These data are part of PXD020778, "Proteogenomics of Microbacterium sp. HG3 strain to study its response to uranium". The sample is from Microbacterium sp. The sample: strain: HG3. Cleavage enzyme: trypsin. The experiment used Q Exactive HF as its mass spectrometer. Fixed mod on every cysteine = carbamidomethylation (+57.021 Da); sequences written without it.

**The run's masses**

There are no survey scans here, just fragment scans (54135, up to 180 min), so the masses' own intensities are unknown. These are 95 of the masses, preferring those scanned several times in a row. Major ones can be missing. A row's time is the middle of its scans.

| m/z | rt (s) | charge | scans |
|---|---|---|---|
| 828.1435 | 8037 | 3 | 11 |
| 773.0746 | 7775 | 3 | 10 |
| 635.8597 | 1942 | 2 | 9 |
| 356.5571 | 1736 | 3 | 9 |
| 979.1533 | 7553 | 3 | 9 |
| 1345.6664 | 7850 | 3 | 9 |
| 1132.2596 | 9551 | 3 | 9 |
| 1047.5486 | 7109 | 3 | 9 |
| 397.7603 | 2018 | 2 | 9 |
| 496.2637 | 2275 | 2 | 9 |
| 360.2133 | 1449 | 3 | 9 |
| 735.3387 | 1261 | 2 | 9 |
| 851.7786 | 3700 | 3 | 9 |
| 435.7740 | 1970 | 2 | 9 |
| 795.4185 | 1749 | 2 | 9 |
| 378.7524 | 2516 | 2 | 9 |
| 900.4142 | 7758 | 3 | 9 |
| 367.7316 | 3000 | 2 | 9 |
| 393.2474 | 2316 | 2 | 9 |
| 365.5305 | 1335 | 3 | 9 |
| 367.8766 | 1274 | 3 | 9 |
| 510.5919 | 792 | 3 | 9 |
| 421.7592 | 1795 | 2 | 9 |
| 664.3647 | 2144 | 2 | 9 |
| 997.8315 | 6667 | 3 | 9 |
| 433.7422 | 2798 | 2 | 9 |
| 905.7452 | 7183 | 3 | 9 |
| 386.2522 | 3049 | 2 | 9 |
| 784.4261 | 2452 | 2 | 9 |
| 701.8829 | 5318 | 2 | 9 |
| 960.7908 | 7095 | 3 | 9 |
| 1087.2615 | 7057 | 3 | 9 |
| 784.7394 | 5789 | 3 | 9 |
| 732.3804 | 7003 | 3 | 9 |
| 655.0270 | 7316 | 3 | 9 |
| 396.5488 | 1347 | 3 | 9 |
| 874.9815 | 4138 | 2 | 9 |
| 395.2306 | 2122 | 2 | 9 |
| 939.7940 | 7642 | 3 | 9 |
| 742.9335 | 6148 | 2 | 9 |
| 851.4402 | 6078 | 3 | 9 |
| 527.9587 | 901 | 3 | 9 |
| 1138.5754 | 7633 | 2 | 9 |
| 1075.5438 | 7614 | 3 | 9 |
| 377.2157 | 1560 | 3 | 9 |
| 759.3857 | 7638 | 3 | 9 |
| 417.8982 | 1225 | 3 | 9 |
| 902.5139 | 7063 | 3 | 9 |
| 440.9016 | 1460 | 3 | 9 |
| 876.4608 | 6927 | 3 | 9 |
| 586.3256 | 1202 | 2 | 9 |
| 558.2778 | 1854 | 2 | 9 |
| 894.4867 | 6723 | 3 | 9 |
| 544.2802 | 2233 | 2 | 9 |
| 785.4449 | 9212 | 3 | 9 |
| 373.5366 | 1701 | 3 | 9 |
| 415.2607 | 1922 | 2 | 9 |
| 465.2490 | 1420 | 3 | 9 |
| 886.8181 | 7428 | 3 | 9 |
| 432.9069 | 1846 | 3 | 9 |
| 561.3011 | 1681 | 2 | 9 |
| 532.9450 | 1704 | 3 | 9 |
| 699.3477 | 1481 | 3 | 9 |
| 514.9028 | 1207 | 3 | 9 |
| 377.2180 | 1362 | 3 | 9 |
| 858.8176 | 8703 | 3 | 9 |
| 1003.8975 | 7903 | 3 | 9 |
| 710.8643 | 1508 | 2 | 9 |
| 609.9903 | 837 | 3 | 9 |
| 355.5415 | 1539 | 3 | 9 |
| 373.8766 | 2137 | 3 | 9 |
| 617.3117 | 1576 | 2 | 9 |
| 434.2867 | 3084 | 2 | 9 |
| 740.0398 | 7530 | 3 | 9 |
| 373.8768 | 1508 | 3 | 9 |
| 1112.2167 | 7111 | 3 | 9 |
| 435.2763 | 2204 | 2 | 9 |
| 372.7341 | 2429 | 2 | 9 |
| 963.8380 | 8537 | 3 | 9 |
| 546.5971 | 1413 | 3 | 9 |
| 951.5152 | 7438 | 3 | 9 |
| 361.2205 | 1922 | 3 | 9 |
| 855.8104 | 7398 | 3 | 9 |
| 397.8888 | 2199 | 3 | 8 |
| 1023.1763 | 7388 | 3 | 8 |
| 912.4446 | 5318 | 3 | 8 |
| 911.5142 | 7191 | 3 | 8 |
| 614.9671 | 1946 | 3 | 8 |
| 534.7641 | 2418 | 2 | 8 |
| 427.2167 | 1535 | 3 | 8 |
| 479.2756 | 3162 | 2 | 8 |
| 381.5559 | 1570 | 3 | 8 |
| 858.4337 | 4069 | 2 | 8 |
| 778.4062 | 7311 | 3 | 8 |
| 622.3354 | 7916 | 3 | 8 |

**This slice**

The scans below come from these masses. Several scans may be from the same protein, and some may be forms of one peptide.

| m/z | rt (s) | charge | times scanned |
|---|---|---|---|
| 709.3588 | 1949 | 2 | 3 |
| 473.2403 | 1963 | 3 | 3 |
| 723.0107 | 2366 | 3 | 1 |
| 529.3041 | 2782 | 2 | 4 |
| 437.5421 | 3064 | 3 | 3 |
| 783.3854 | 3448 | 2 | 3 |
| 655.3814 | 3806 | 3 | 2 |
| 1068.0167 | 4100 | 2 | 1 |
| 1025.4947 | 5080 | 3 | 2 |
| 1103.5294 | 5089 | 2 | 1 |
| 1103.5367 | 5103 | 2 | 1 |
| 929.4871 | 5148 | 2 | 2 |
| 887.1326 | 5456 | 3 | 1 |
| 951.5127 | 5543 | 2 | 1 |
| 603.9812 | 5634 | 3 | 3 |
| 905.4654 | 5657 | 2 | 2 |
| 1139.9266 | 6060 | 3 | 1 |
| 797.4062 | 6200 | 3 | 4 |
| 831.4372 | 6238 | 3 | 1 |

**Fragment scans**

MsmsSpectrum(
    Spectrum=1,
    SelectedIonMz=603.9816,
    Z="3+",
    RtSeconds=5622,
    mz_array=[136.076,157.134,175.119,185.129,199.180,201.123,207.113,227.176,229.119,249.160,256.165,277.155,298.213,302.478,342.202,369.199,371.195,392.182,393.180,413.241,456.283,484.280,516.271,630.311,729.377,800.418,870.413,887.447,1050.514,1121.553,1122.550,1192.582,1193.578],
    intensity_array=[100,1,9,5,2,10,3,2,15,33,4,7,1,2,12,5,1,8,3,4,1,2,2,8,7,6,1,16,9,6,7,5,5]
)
Fragment ions: 175.119 is y1 +R; 369.199 is y3 +GH; 516.271 is y4 +F; 630.311 is y5 +N; 729.377 is y6 +V; 800.418 is y7 +A; 887.447 is y8 +S; 1050.514 is y9 +Y; 1121.553 is y10 +A; 1192.582 is y11 +A; 277.155 is b2 +YL; 392.182 is b3 +D; 870.413 is y8-NH3; 249.160 is a2; 157.134 is internal-LA-CO; 185.129 is internal-LA; 199.180 is internal-LL-CO; 201.123 is internal-LD-CO; 227.176 is internal-LL; 229.119 is internal-LD; 256.165 is internal-LAA; 298.213 is internal-LLA; 342.202 is internal-LDL; 393.180 is internal-AAYS; 413.241 is internal-DLLA; 136.076 is immonium Y; 1122.550 is y10 isotope; 1193.578 is y11 isotope
Call: YLDLLAAYSAVNFGHR
Conf.: confident
From: ornithine aminotransferase (rocD, A0AAJ5VAC7, Microbacterium maritypicum)

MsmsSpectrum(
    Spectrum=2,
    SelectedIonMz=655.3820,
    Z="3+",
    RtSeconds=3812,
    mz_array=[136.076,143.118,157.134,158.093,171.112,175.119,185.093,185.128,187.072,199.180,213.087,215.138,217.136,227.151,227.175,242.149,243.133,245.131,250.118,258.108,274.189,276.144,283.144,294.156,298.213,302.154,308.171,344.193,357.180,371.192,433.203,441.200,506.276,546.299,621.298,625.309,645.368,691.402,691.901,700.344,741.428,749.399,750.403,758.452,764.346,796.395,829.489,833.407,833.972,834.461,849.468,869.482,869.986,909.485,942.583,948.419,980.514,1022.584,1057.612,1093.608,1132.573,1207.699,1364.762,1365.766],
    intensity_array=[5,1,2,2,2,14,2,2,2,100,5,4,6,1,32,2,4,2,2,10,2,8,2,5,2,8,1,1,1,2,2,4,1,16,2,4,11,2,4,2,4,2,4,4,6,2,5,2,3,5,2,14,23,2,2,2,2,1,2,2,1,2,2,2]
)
Fragment ions: 175.119 is y1 +R; 274.189 is y2 +V; 546.299 is y5 +GQS; 645.368 is y6 +V; 758.452 is y7 +I; 829.489 is y8 +A; 942.583 is y9 +I; 1057.612 is y10 +D; 691.402 is y13++ +PAR; 833.972 is y16++ +GEV; 869.482 is y17++ +A; 227.175 is b2 +LI; 298.213 is b3 +A; 158.093 is y1-NH3; 344.193 is y3-NH3; 741.428 is y7-NH3; 1364.762 is y13-NH3; 199.180 is a2; 157.134 is internal-IA-CO; 185.128 is internal-IA; 187.072 is internal-GE; 242.149 is internal-IAG; 258.108 is internal-AGE; 357.180 is internal-AGEV; 371.192 is internal-IAGE; 869.986 is y17++ isotope; 1365.766 is y13-NH3 isotope
Call: LIAGEVPARDIAIVGQSVR
Conf.: confident
From: General stress protein 17M-like domain-containing protein (PWF71_10960, A0AAJ5SK05, Microbacterium maritypicum)

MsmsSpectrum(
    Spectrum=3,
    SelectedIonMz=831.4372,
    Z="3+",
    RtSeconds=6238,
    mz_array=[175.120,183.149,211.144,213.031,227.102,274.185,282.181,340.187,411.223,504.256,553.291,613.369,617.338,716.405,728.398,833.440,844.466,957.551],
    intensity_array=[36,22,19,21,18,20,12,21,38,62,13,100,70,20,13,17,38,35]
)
Fragment ions: 175.120 is y1 +R; 274.185 is y2 +V; 613.369 is y5 +PLE; 728.398 is y6 +D; 282.181 is b3 +APL; 411.223 is b4 +E; 553.291 is b6 +AA; 183.149 is internal-PL-CO; 211.144 is internal-PL; 340.187 is internal-PLE
Call: APLEAAGLDLDELRALDDPLEVR isolated at M+1
Conf.: fairly confident

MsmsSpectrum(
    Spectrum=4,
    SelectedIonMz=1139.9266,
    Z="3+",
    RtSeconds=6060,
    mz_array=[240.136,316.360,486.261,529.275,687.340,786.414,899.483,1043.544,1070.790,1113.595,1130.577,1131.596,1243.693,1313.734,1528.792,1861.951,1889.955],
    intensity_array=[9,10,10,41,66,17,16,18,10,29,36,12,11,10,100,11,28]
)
Fragment ions: 529.275 is y5; 687.340 is y7 +GT; 786.414 is y8 +V; 899.483 is y9 +L; 1043.544 is y11 +GS; 1130.577 is y12 +S; 1528.792 is y16; 1113.595 is b11; 1889.955 is b19; 240.136 is b3-H2O; 1861.951 is a19
Call: VSAVDGDRVTISLGSFDGLPSTLSGSLVGTPEGAR
Conf.: tentative

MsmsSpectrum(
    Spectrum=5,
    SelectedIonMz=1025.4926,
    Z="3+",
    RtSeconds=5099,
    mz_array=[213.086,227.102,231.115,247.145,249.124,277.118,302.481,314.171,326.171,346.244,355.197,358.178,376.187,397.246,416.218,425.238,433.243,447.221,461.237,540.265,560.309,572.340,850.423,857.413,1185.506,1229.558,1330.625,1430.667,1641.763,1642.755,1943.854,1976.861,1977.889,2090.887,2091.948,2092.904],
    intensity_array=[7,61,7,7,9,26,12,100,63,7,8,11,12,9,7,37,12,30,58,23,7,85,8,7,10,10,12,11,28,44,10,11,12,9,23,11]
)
Fragment ions: no assignments
Call: unassigned
Some peaks fit a peptide that may have been co-isolated: AIEFVPEVVNGYNPDVTTYDYDPEKAK, 3+, precursor 1025.16. Ions: 314.171 is b3; 346.244 is y3; 461.237 is b4; 560.309 is b5; 572.340 is y5; 1641.763 is y14

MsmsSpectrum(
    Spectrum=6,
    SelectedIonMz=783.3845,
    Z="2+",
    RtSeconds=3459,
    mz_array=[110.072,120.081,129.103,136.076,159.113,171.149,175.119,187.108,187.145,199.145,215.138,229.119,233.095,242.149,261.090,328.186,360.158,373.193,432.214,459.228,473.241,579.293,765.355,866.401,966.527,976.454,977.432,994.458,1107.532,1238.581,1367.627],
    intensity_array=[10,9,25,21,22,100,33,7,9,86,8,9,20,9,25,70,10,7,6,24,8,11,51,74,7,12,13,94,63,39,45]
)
Fragment ions: 175.119 is y1 +R; 579.293 is y4 +FQE; 765.355 is y6 +GE; 866.401 is y7 +T; 994.458 is y8 +Q; 1107.532 is y9 +L; 1238.581 is y10 +M; 1367.627 is y11 +E; 199.145 is b2 +VV; 328.186 is b3 +E; 459.228 is b4 +M; 976.454 is y8-H2O; 977.432 is y8-NH3; 171.149 is a2; 229.119 is internal-VE; 233.095 is internal-EM-CO; 242.149 is internal-LQ; 261.090 is internal-EM; 360.158 is internal-VEM; 373.193 is internal-MLQ; 473.241 is internal-VEML; 120.081 is immonium F
Call: VVEMLQTGEFQER
Conf.: confident
From: ornithine aminotransferase (rocD, A0AAJ5VAC7, Microbacterium maritypicum)

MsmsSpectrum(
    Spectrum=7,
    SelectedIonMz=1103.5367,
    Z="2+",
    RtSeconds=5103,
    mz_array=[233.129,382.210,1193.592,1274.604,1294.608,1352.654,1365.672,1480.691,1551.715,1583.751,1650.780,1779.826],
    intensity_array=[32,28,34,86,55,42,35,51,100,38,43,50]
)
Fragment ions: 1193.592 is y11; 1294.608 is y12 +T; 1365.672 is y13 +A; 1480.691 is y14 +D; 1551.715 is y15 +A; 1650.780 is y16 +V; 1779.826 is y17 +E
Call: AGAQVEVADATSLDEMTALASR
Conf.: fairly confident

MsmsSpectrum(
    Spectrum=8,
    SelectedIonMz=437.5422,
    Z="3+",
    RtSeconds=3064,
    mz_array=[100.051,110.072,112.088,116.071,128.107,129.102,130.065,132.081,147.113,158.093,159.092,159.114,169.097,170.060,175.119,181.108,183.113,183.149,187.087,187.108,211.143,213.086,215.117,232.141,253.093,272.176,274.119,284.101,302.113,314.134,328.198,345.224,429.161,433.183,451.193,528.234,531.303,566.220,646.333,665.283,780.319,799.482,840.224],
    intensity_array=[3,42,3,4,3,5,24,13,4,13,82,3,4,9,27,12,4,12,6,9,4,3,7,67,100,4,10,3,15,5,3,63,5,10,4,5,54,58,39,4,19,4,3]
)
Fragment ions: 175.119 is y1 +R; 232.141 is y2 +G; 345.224 is y3 +L; 531.303 is y4 +W; 646.333 is y5 +D; 253.093 is b2 +HD; 451.193 is b4 +PT; 566.220 is b5 +D; 665.283 is b6 +V; 780.319 is b7 +D; 158.093 is y1-NH3; 215.117 is y2-NH3; 328.198 is y3-NH3; 433.183 is b4-H2O; 213.086 is internal-DP; 274.119 is internal-DW-CO; 302.113 is internal-DW; 314.134 is internal-DPT; 429.161 is internal-DPTD; 110.072 is immonium H; 112.088 is immonium R-NH3; 159.092 is immonium W
Call: HDPTDVDWLGR
Conf.: confident

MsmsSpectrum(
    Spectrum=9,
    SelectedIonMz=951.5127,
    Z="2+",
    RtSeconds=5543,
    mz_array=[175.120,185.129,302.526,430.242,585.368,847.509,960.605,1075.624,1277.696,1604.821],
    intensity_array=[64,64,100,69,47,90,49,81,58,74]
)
Fragment ions: 175.120 is y1 +R; 585.368 is y5; 847.509 is y7 +YV; 960.605 is y8 +L; 1075.624 is y9 +N[+0.9840]; 1277.696 is y11 +SD; 1604.821 is y14 +PTE; 185.129 is b2 +LA
Call: LALPTESDN[+0.9840]LYVTPLVR
Conf.: confident

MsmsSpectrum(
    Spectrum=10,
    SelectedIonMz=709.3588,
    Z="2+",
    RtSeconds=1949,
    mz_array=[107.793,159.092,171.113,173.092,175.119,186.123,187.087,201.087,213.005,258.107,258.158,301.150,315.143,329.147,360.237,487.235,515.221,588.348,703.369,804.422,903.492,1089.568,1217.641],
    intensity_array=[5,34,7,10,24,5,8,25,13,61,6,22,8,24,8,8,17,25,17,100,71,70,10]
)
Fragment ions: 175.119 is y1 +R; 360.237 is y3 +GK; 588.348 is y5 +VE; 703.369 is y6 +D; 804.422 is y7 +T; 903.492 is y8 +V; 1089.568 is y9 +W; 1217.641 is y11 +GA; 201.087 is b2 +AE; 258.107 is b3 +G; 329.147 is b4 +A; 515.221 is b5 +W; 173.092 is a2; 301.150 is a4; 186.123 is internal-GK; 315.143 is internal-GAW; 159.092 is immonium W
Call: AEGAWVTDVEGKR
Conf.: confident
From: ornithine aminotransferase (rocD, A0AAJ5VAC7, Microbacterium maritypicum)

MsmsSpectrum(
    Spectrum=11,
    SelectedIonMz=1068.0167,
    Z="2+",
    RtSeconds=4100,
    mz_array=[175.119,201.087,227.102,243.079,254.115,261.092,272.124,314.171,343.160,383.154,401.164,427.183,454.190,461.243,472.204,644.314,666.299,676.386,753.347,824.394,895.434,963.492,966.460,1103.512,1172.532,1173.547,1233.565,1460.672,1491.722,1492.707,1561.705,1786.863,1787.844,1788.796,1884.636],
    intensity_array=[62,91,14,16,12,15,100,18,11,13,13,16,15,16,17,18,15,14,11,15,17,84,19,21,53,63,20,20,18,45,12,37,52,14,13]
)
Fragment ions: 175.119 is y1 +R; 676.386 is y6; 963.492 is y9 +TGE; 1491.722 is y15; 824.394 is y16++ +R; 261.092 is b2 +[+42.0106]-SM; 644.314 is b5 +LNR; 1172.532 is b11; 243.079 is b2-H2O
Call: [+42.0106]-SMLNRPASGTDTGEIVASMR
Conf.: fairly confident
From: General stress protein 17M-like domain-containing protein (PWF71_10960, A0AAJ5SK05, Microbacterium maritypicum)

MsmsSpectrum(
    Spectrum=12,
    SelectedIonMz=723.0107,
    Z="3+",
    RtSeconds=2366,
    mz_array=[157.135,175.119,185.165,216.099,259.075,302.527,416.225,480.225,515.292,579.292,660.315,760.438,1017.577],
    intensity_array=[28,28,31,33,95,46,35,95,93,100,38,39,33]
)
Fragment ions: 175.119 is y1 +R; 480.225 is y4 +ASM[+15.9949]; 579.292 is y5 +V; 660.315 is b5; 416.225 is y4-CH4SO; 515.292 is y5-CH4SO; 259.075 is b2-H2O; 216.099 is internal-ASG
Call: [+42.0106]-SM[+15.9949]LNRPASGTDTGEIVASM[+15.9949]R
Conf.: tentative
From: General stress protein 17M-like domain-containing protein (PWF71_10960, A0AAJ5SK05, Microbacterium maritypicum), if the peptide is right

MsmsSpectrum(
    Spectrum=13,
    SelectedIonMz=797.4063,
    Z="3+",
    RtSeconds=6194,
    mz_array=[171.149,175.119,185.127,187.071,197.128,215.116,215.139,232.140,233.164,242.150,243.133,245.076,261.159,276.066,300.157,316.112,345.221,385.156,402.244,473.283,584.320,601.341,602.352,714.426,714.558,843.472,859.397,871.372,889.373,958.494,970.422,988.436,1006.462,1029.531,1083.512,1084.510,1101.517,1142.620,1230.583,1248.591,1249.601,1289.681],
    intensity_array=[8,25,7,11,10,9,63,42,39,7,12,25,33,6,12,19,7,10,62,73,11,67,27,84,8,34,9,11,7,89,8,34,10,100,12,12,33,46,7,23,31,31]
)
Fragment ions: 175.119 is y1 +R; 232.140 is y2 +G; 345.221 is y3 +L; 402.244 is y4 +G; 473.283 is y5 +A; 601.341 is y6 +Q; 714.426 is y7 +I; 843.472 is y8 +E; 958.494 is y9 +D; 1029.531 is y10 +A; 1142.620 is y11 +I; 1289.681 is y12 +F; 243.133 is b2 +EI; 889.373 is b7; 988.436 is b8 +V; 1101.517 is b9 +L; 1248.591 is b10 +F; 215.116 is y2-NH3; 584.320 is y6-NH3; 385.156 is b3-H2O; 970.422 is b8-H2O; 1083.512 is b9-H2O; 1230.583 is b10-H2O; 215.139 is a2; 185.127 is internal-IA; 187.071 is internal-AD; 233.164 is internal-LF-CO; 242.150 is internal-IQ; 245.076 is internal-DE; 261.159 is internal-LF; 276.066 is internal-CD; 300.157 is internal-IAD; 316.112 is internal-ADE; 1084.510 is b9-H2O isotope; 1249.601 is b10 isotope
Call: EICDEKNVLFIADEIQAGLGR
Conf.: confident
From: ornithine aminotransferase (rocD, A0AAJ5VAC7, Microbacterium maritypicum)

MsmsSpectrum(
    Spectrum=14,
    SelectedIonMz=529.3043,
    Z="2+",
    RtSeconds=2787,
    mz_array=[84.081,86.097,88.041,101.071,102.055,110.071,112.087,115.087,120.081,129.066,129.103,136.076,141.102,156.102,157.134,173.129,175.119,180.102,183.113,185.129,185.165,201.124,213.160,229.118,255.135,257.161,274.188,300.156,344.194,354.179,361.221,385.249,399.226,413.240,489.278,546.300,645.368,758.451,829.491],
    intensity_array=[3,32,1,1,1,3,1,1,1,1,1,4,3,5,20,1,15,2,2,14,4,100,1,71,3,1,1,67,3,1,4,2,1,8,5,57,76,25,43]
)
Compared with scan 2, the neutral mass is about 906.53 Da lighter. Recurring here: scan 2's y1, y2, y5, y6, y7 and y8.
Fragment ions: 175.119 is y1 +R; 274.188 is y2 +V; 361.221 is y3 +S; 489.278 is y4 +Q; 546.300 is y5 +G; 645.368 is y6 +V; 758.451 is y7 +I; 829.491 is y8 +A; 229.118 is b2 +DI; 300.156 is b3 +A; 413.240 is b4 +I; 257.161 is y2-NH3; 344.194 is y3-NH3; 88.041 is a1; 201.124 is a2; 157.134 is internal-IA-CO; 185.129 is internal-IA; 185.165 is internal-IV-CO; 213.160 is internal-IV; 86.097 is immonium L/I; 101.071 is immonium Q; 112.087 is immonium R-NH3
Call: DIAIVGQSVR
Conf.: confident
From: General stress protein 17M-like domain-containing protein (PWF71_10960, A0AAJ5SK05, Microbacterium maritypicum)

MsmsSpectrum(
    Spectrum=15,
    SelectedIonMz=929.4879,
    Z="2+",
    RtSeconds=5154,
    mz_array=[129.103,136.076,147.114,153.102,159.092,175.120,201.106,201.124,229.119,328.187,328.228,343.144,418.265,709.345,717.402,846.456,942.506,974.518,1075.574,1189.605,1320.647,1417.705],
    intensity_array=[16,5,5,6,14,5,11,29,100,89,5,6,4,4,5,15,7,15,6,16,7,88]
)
Fragment ions: 147.114 is y1 +K; 418.265 is y4 +TGI; 846.456 is y8; 974.518 is y10 +GA; 1075.574 is y11 +T; 1189.605 is y12 +N; 1320.647 is y13 +M; 1417.705 is y14 +P; 709.345 is y14++; 229.119 is b2 +DL; 328.187 is b3 +V; 129.103 is y1-H2O; 201.124 is a2; 343.144 is internal-PMN
Call: DLVLPMNTGAEAVETGIK
Conf.: confident
From: ornithine aminotransferase (rocD, A0AAJ5VAC7, Microbacterium maritypicum)

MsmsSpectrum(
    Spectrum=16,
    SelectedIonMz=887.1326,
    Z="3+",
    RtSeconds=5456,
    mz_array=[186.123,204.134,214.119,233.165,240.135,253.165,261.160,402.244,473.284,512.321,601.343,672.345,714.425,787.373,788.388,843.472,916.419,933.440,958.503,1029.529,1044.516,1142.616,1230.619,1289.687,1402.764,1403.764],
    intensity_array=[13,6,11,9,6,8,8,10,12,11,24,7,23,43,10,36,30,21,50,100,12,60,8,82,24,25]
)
Against scan 13, the neutral mass is about 269.18 Da heavier. Recurring here: that scan's y5, y6, y7, y8, y9, y10, y11 and y12. Shifted by that mass: that scan's b2 to 512.321 (b4 here).
Fragment ions: 402.244 is y4; 473.284 is y5 +A; 601.343 is y6 +Q; 714.425 is y7 +I; 843.472 is y8 +E; 958.503 is y9 +D; 1029.529 is y10 +A; 1142.616 is y11 +I; 1289.687 is y12 +F; 1402.764 is y13 +L; 512.321 is b4; 672.345 is b5 +C; 787.373 is b6 +D; 916.419 is b7 +E; 1044.516 is b8 +K; 253.165 is b2-NH3; 186.123 is internal-NV-CO; 214.119 is internal-NV; 233.165 is internal-LF-CO; 261.160 is internal-LF; 1403.764 is y13 isotope
Call: IREICDEKNVLFIADEIQAGLGR
Conf.: confident
From: ornithine aminotransferase (rocD, A0AAJ5VAC7, Microbacterium maritypicum)

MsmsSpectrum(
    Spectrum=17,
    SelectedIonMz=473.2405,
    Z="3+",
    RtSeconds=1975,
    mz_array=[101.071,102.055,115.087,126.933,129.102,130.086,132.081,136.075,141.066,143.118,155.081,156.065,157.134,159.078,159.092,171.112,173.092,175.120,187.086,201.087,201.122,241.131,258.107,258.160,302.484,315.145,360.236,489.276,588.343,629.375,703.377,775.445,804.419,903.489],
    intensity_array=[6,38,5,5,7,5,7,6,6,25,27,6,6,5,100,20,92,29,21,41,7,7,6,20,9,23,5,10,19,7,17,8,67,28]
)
The same neutral mass as scan 10, at another charge and at about the same time. Shared peaks include scan 10's b2, b3, y1, y3, y5, y6, y7 and y8.
Fragment ions: 175.120 is y1 +R; 360.236 is y3 +GK; 489.276 is y4 +E; 588.343 is y5 +V; 703.377 is y6 +D; 804.419 is y7 +T; 903.489 is y8 +V; 201.087 is b2 +AE; 258.107 is b3 +G; 173.092 is a2; 201.122 is internal-VT; 315.145 is internal-GAW; 102.055 is immonium E; 159.092 is immonium W
Call: AEGAWVTDVEGKR
Conf.: confident
From: ornithine aminotransferase (rocD, A0AAJ5VAC7, Microbacterium maritypicum)

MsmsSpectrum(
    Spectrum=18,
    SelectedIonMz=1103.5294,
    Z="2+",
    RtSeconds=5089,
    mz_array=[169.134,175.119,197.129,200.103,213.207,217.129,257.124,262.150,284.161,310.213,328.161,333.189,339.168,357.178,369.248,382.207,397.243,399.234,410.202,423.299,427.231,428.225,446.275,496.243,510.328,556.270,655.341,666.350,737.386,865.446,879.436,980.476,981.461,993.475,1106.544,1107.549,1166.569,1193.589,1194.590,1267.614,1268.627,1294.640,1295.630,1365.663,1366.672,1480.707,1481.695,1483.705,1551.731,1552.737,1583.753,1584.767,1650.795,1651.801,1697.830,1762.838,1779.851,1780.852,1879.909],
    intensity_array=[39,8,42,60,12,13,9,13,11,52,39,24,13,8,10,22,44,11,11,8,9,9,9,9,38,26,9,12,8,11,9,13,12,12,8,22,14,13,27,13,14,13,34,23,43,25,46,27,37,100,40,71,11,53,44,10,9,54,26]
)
The same precursor as scan 7 and at about the same time. Recurring here: scan 7's y11, y13, y14, y15, y16 and y17.
Fragment ions: 175.119 is y1 +R; 262.150 is y2 +S; 333.189 is y3 +A; 446.275 is y4 +L; 993.475 is y9; 1106.544 is y10 +L; 1193.589 is y11 +S; 1294.640 is y12 +T; 1365.663 is y13 +A; 1480.707 is y14 +D; 1551.731 is y15 +A; 1650.795 is y16 +V; 1779.851 is y17 +E; 200.103 is b3 +AGA; 328.161 is b4 +Q; 427.231 is b5 +V; 556.270 is b6 +E; 655.341 is b7 +V; 1762.838 is y17-NH3; 410.202 is b5-NH3; 399.234 is a5; 257.124 is internal-GAQ; 339.168 is internal-QVE-H2O; 357.178 is internal-QVE
Call: AGAQVEVADATSLDEMTALASR
Conf.: fairly confident
Probably co-isolated: LSPVLITSQTSVDQAGLDSFK, 2+, precursor 1103.59. Ions: 397.243 is b4; 496.243 is y4; 510.328 is b5; 666.350 is y6; 737.386 is y7; 865.446 is y8; 980.476 is y9; 1166.569 is y11; 1267.614 is y12; 1583.753 is y15

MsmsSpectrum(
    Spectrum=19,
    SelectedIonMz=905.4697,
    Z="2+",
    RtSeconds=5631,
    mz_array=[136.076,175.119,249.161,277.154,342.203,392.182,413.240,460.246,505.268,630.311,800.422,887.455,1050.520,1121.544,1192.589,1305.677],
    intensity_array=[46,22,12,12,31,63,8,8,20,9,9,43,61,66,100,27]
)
Same neutral mass as scan 1, in a different charge state and at about the same time. Shared peaks include that scan's b3, y1, y5, y7, y8, y9, y10 and y11.
Fragment ions: 175.119 is y1 +R; 630.311 is y5; 800.422 is y7 +AV; 887.455 is y8 +S; 1050.520 is y9 +Y; 1121.544 is y10 +A; 1192.589 is y11 +A; 1305.677 is y12 +L; 277.154 is b2 +YL; 392.182 is b3 +D; 505.268 is b4 +L; 249.161 is a2; 342.203 is internal-LDL; 413.240 is internal-DLLA; 136.076 is immonium Y
Call: YLDLLAAYSAVNFGHR
Conf.: confident
From: ornithine aminotransferase (rocD, A0AAJ5VAC7, Microbacterium maritypicum)

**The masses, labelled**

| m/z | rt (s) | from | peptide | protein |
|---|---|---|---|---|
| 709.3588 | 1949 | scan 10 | AEGAWVTDVEGKR | rocD |
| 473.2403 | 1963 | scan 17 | AEGAWVTDVEGKR | rocD |
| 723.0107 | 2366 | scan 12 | [+42.0106]-SM[+15.9949]LNRPASGTDTGEIVASM[+15.9949]R (uncertain) | General stress protein 17M-like domain-containing protein (A0AAJ5SK05), if the peptide is right |
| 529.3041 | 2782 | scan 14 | DIAIVGQSVR | General stress protein 17M-like domain-containing protein (A0AAJ5SK05) |
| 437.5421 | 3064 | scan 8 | HDPTDVDWLGR | - |
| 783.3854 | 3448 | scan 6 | VVEMLQTGEFQER | rocD |
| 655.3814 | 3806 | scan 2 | LIAGEVPARDIAIVGQSVR | General stress protein 17M-like domain-containing protein (A0AAJ5SK05) |
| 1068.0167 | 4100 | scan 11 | [+42.0106]-SMLNRPASGTDTGEIVASMR | General stress protein 17M-like domain-containing protein (A0AAJ5SK05) |
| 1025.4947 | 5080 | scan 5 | no label | - |
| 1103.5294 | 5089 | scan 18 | AGAQVEVADATSLDEMTALASR | - |
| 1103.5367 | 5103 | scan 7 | AGAQVEVADATSLDEMTALASR | - |
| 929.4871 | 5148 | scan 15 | DLVLPMNTGAEAVETGIK | rocD |
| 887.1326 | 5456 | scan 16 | IREICDEKNVLFIADEIQAGLGR | rocD |
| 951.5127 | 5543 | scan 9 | LALPTESDN[+0.9840]LYVTPLVR | - |
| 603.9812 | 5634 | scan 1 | YLDLLAAYSAVNFGHR | rocD |
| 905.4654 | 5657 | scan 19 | YLDLLAAYSAVNFGHR | rocD |
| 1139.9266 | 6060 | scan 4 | VSAVDGDRVTISLGSFDGLPSTLSGSLVGTPEGAR (uncertain) | - |
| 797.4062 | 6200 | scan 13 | EICDEKNVLFIADEIQAGLGR | rocD |
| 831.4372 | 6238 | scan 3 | APLEAAGLDLDELRALDDPLEVR isolated at M+1 | - |

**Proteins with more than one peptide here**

- Scans 1, 6, 10, 13, 15, 16, 17 and 19: 6 peptides of ornithine aminotransferase (rocD, A0AAJ5VAC7, Microbacterium maritypicum). These scans cover residues 30-58, 99-116, 213-235 and 300-312 of its 401 residues.
- Scans 2, 11 and 14: 3 peptides of General stress protein 17M-like domain-containing protein (PWF71_10960, A0AAJ5SK05, Microbacterium maritypicum). These scans cover residues 2-21 and 33-51 of its 241 residues. Scan 12 may belong here too.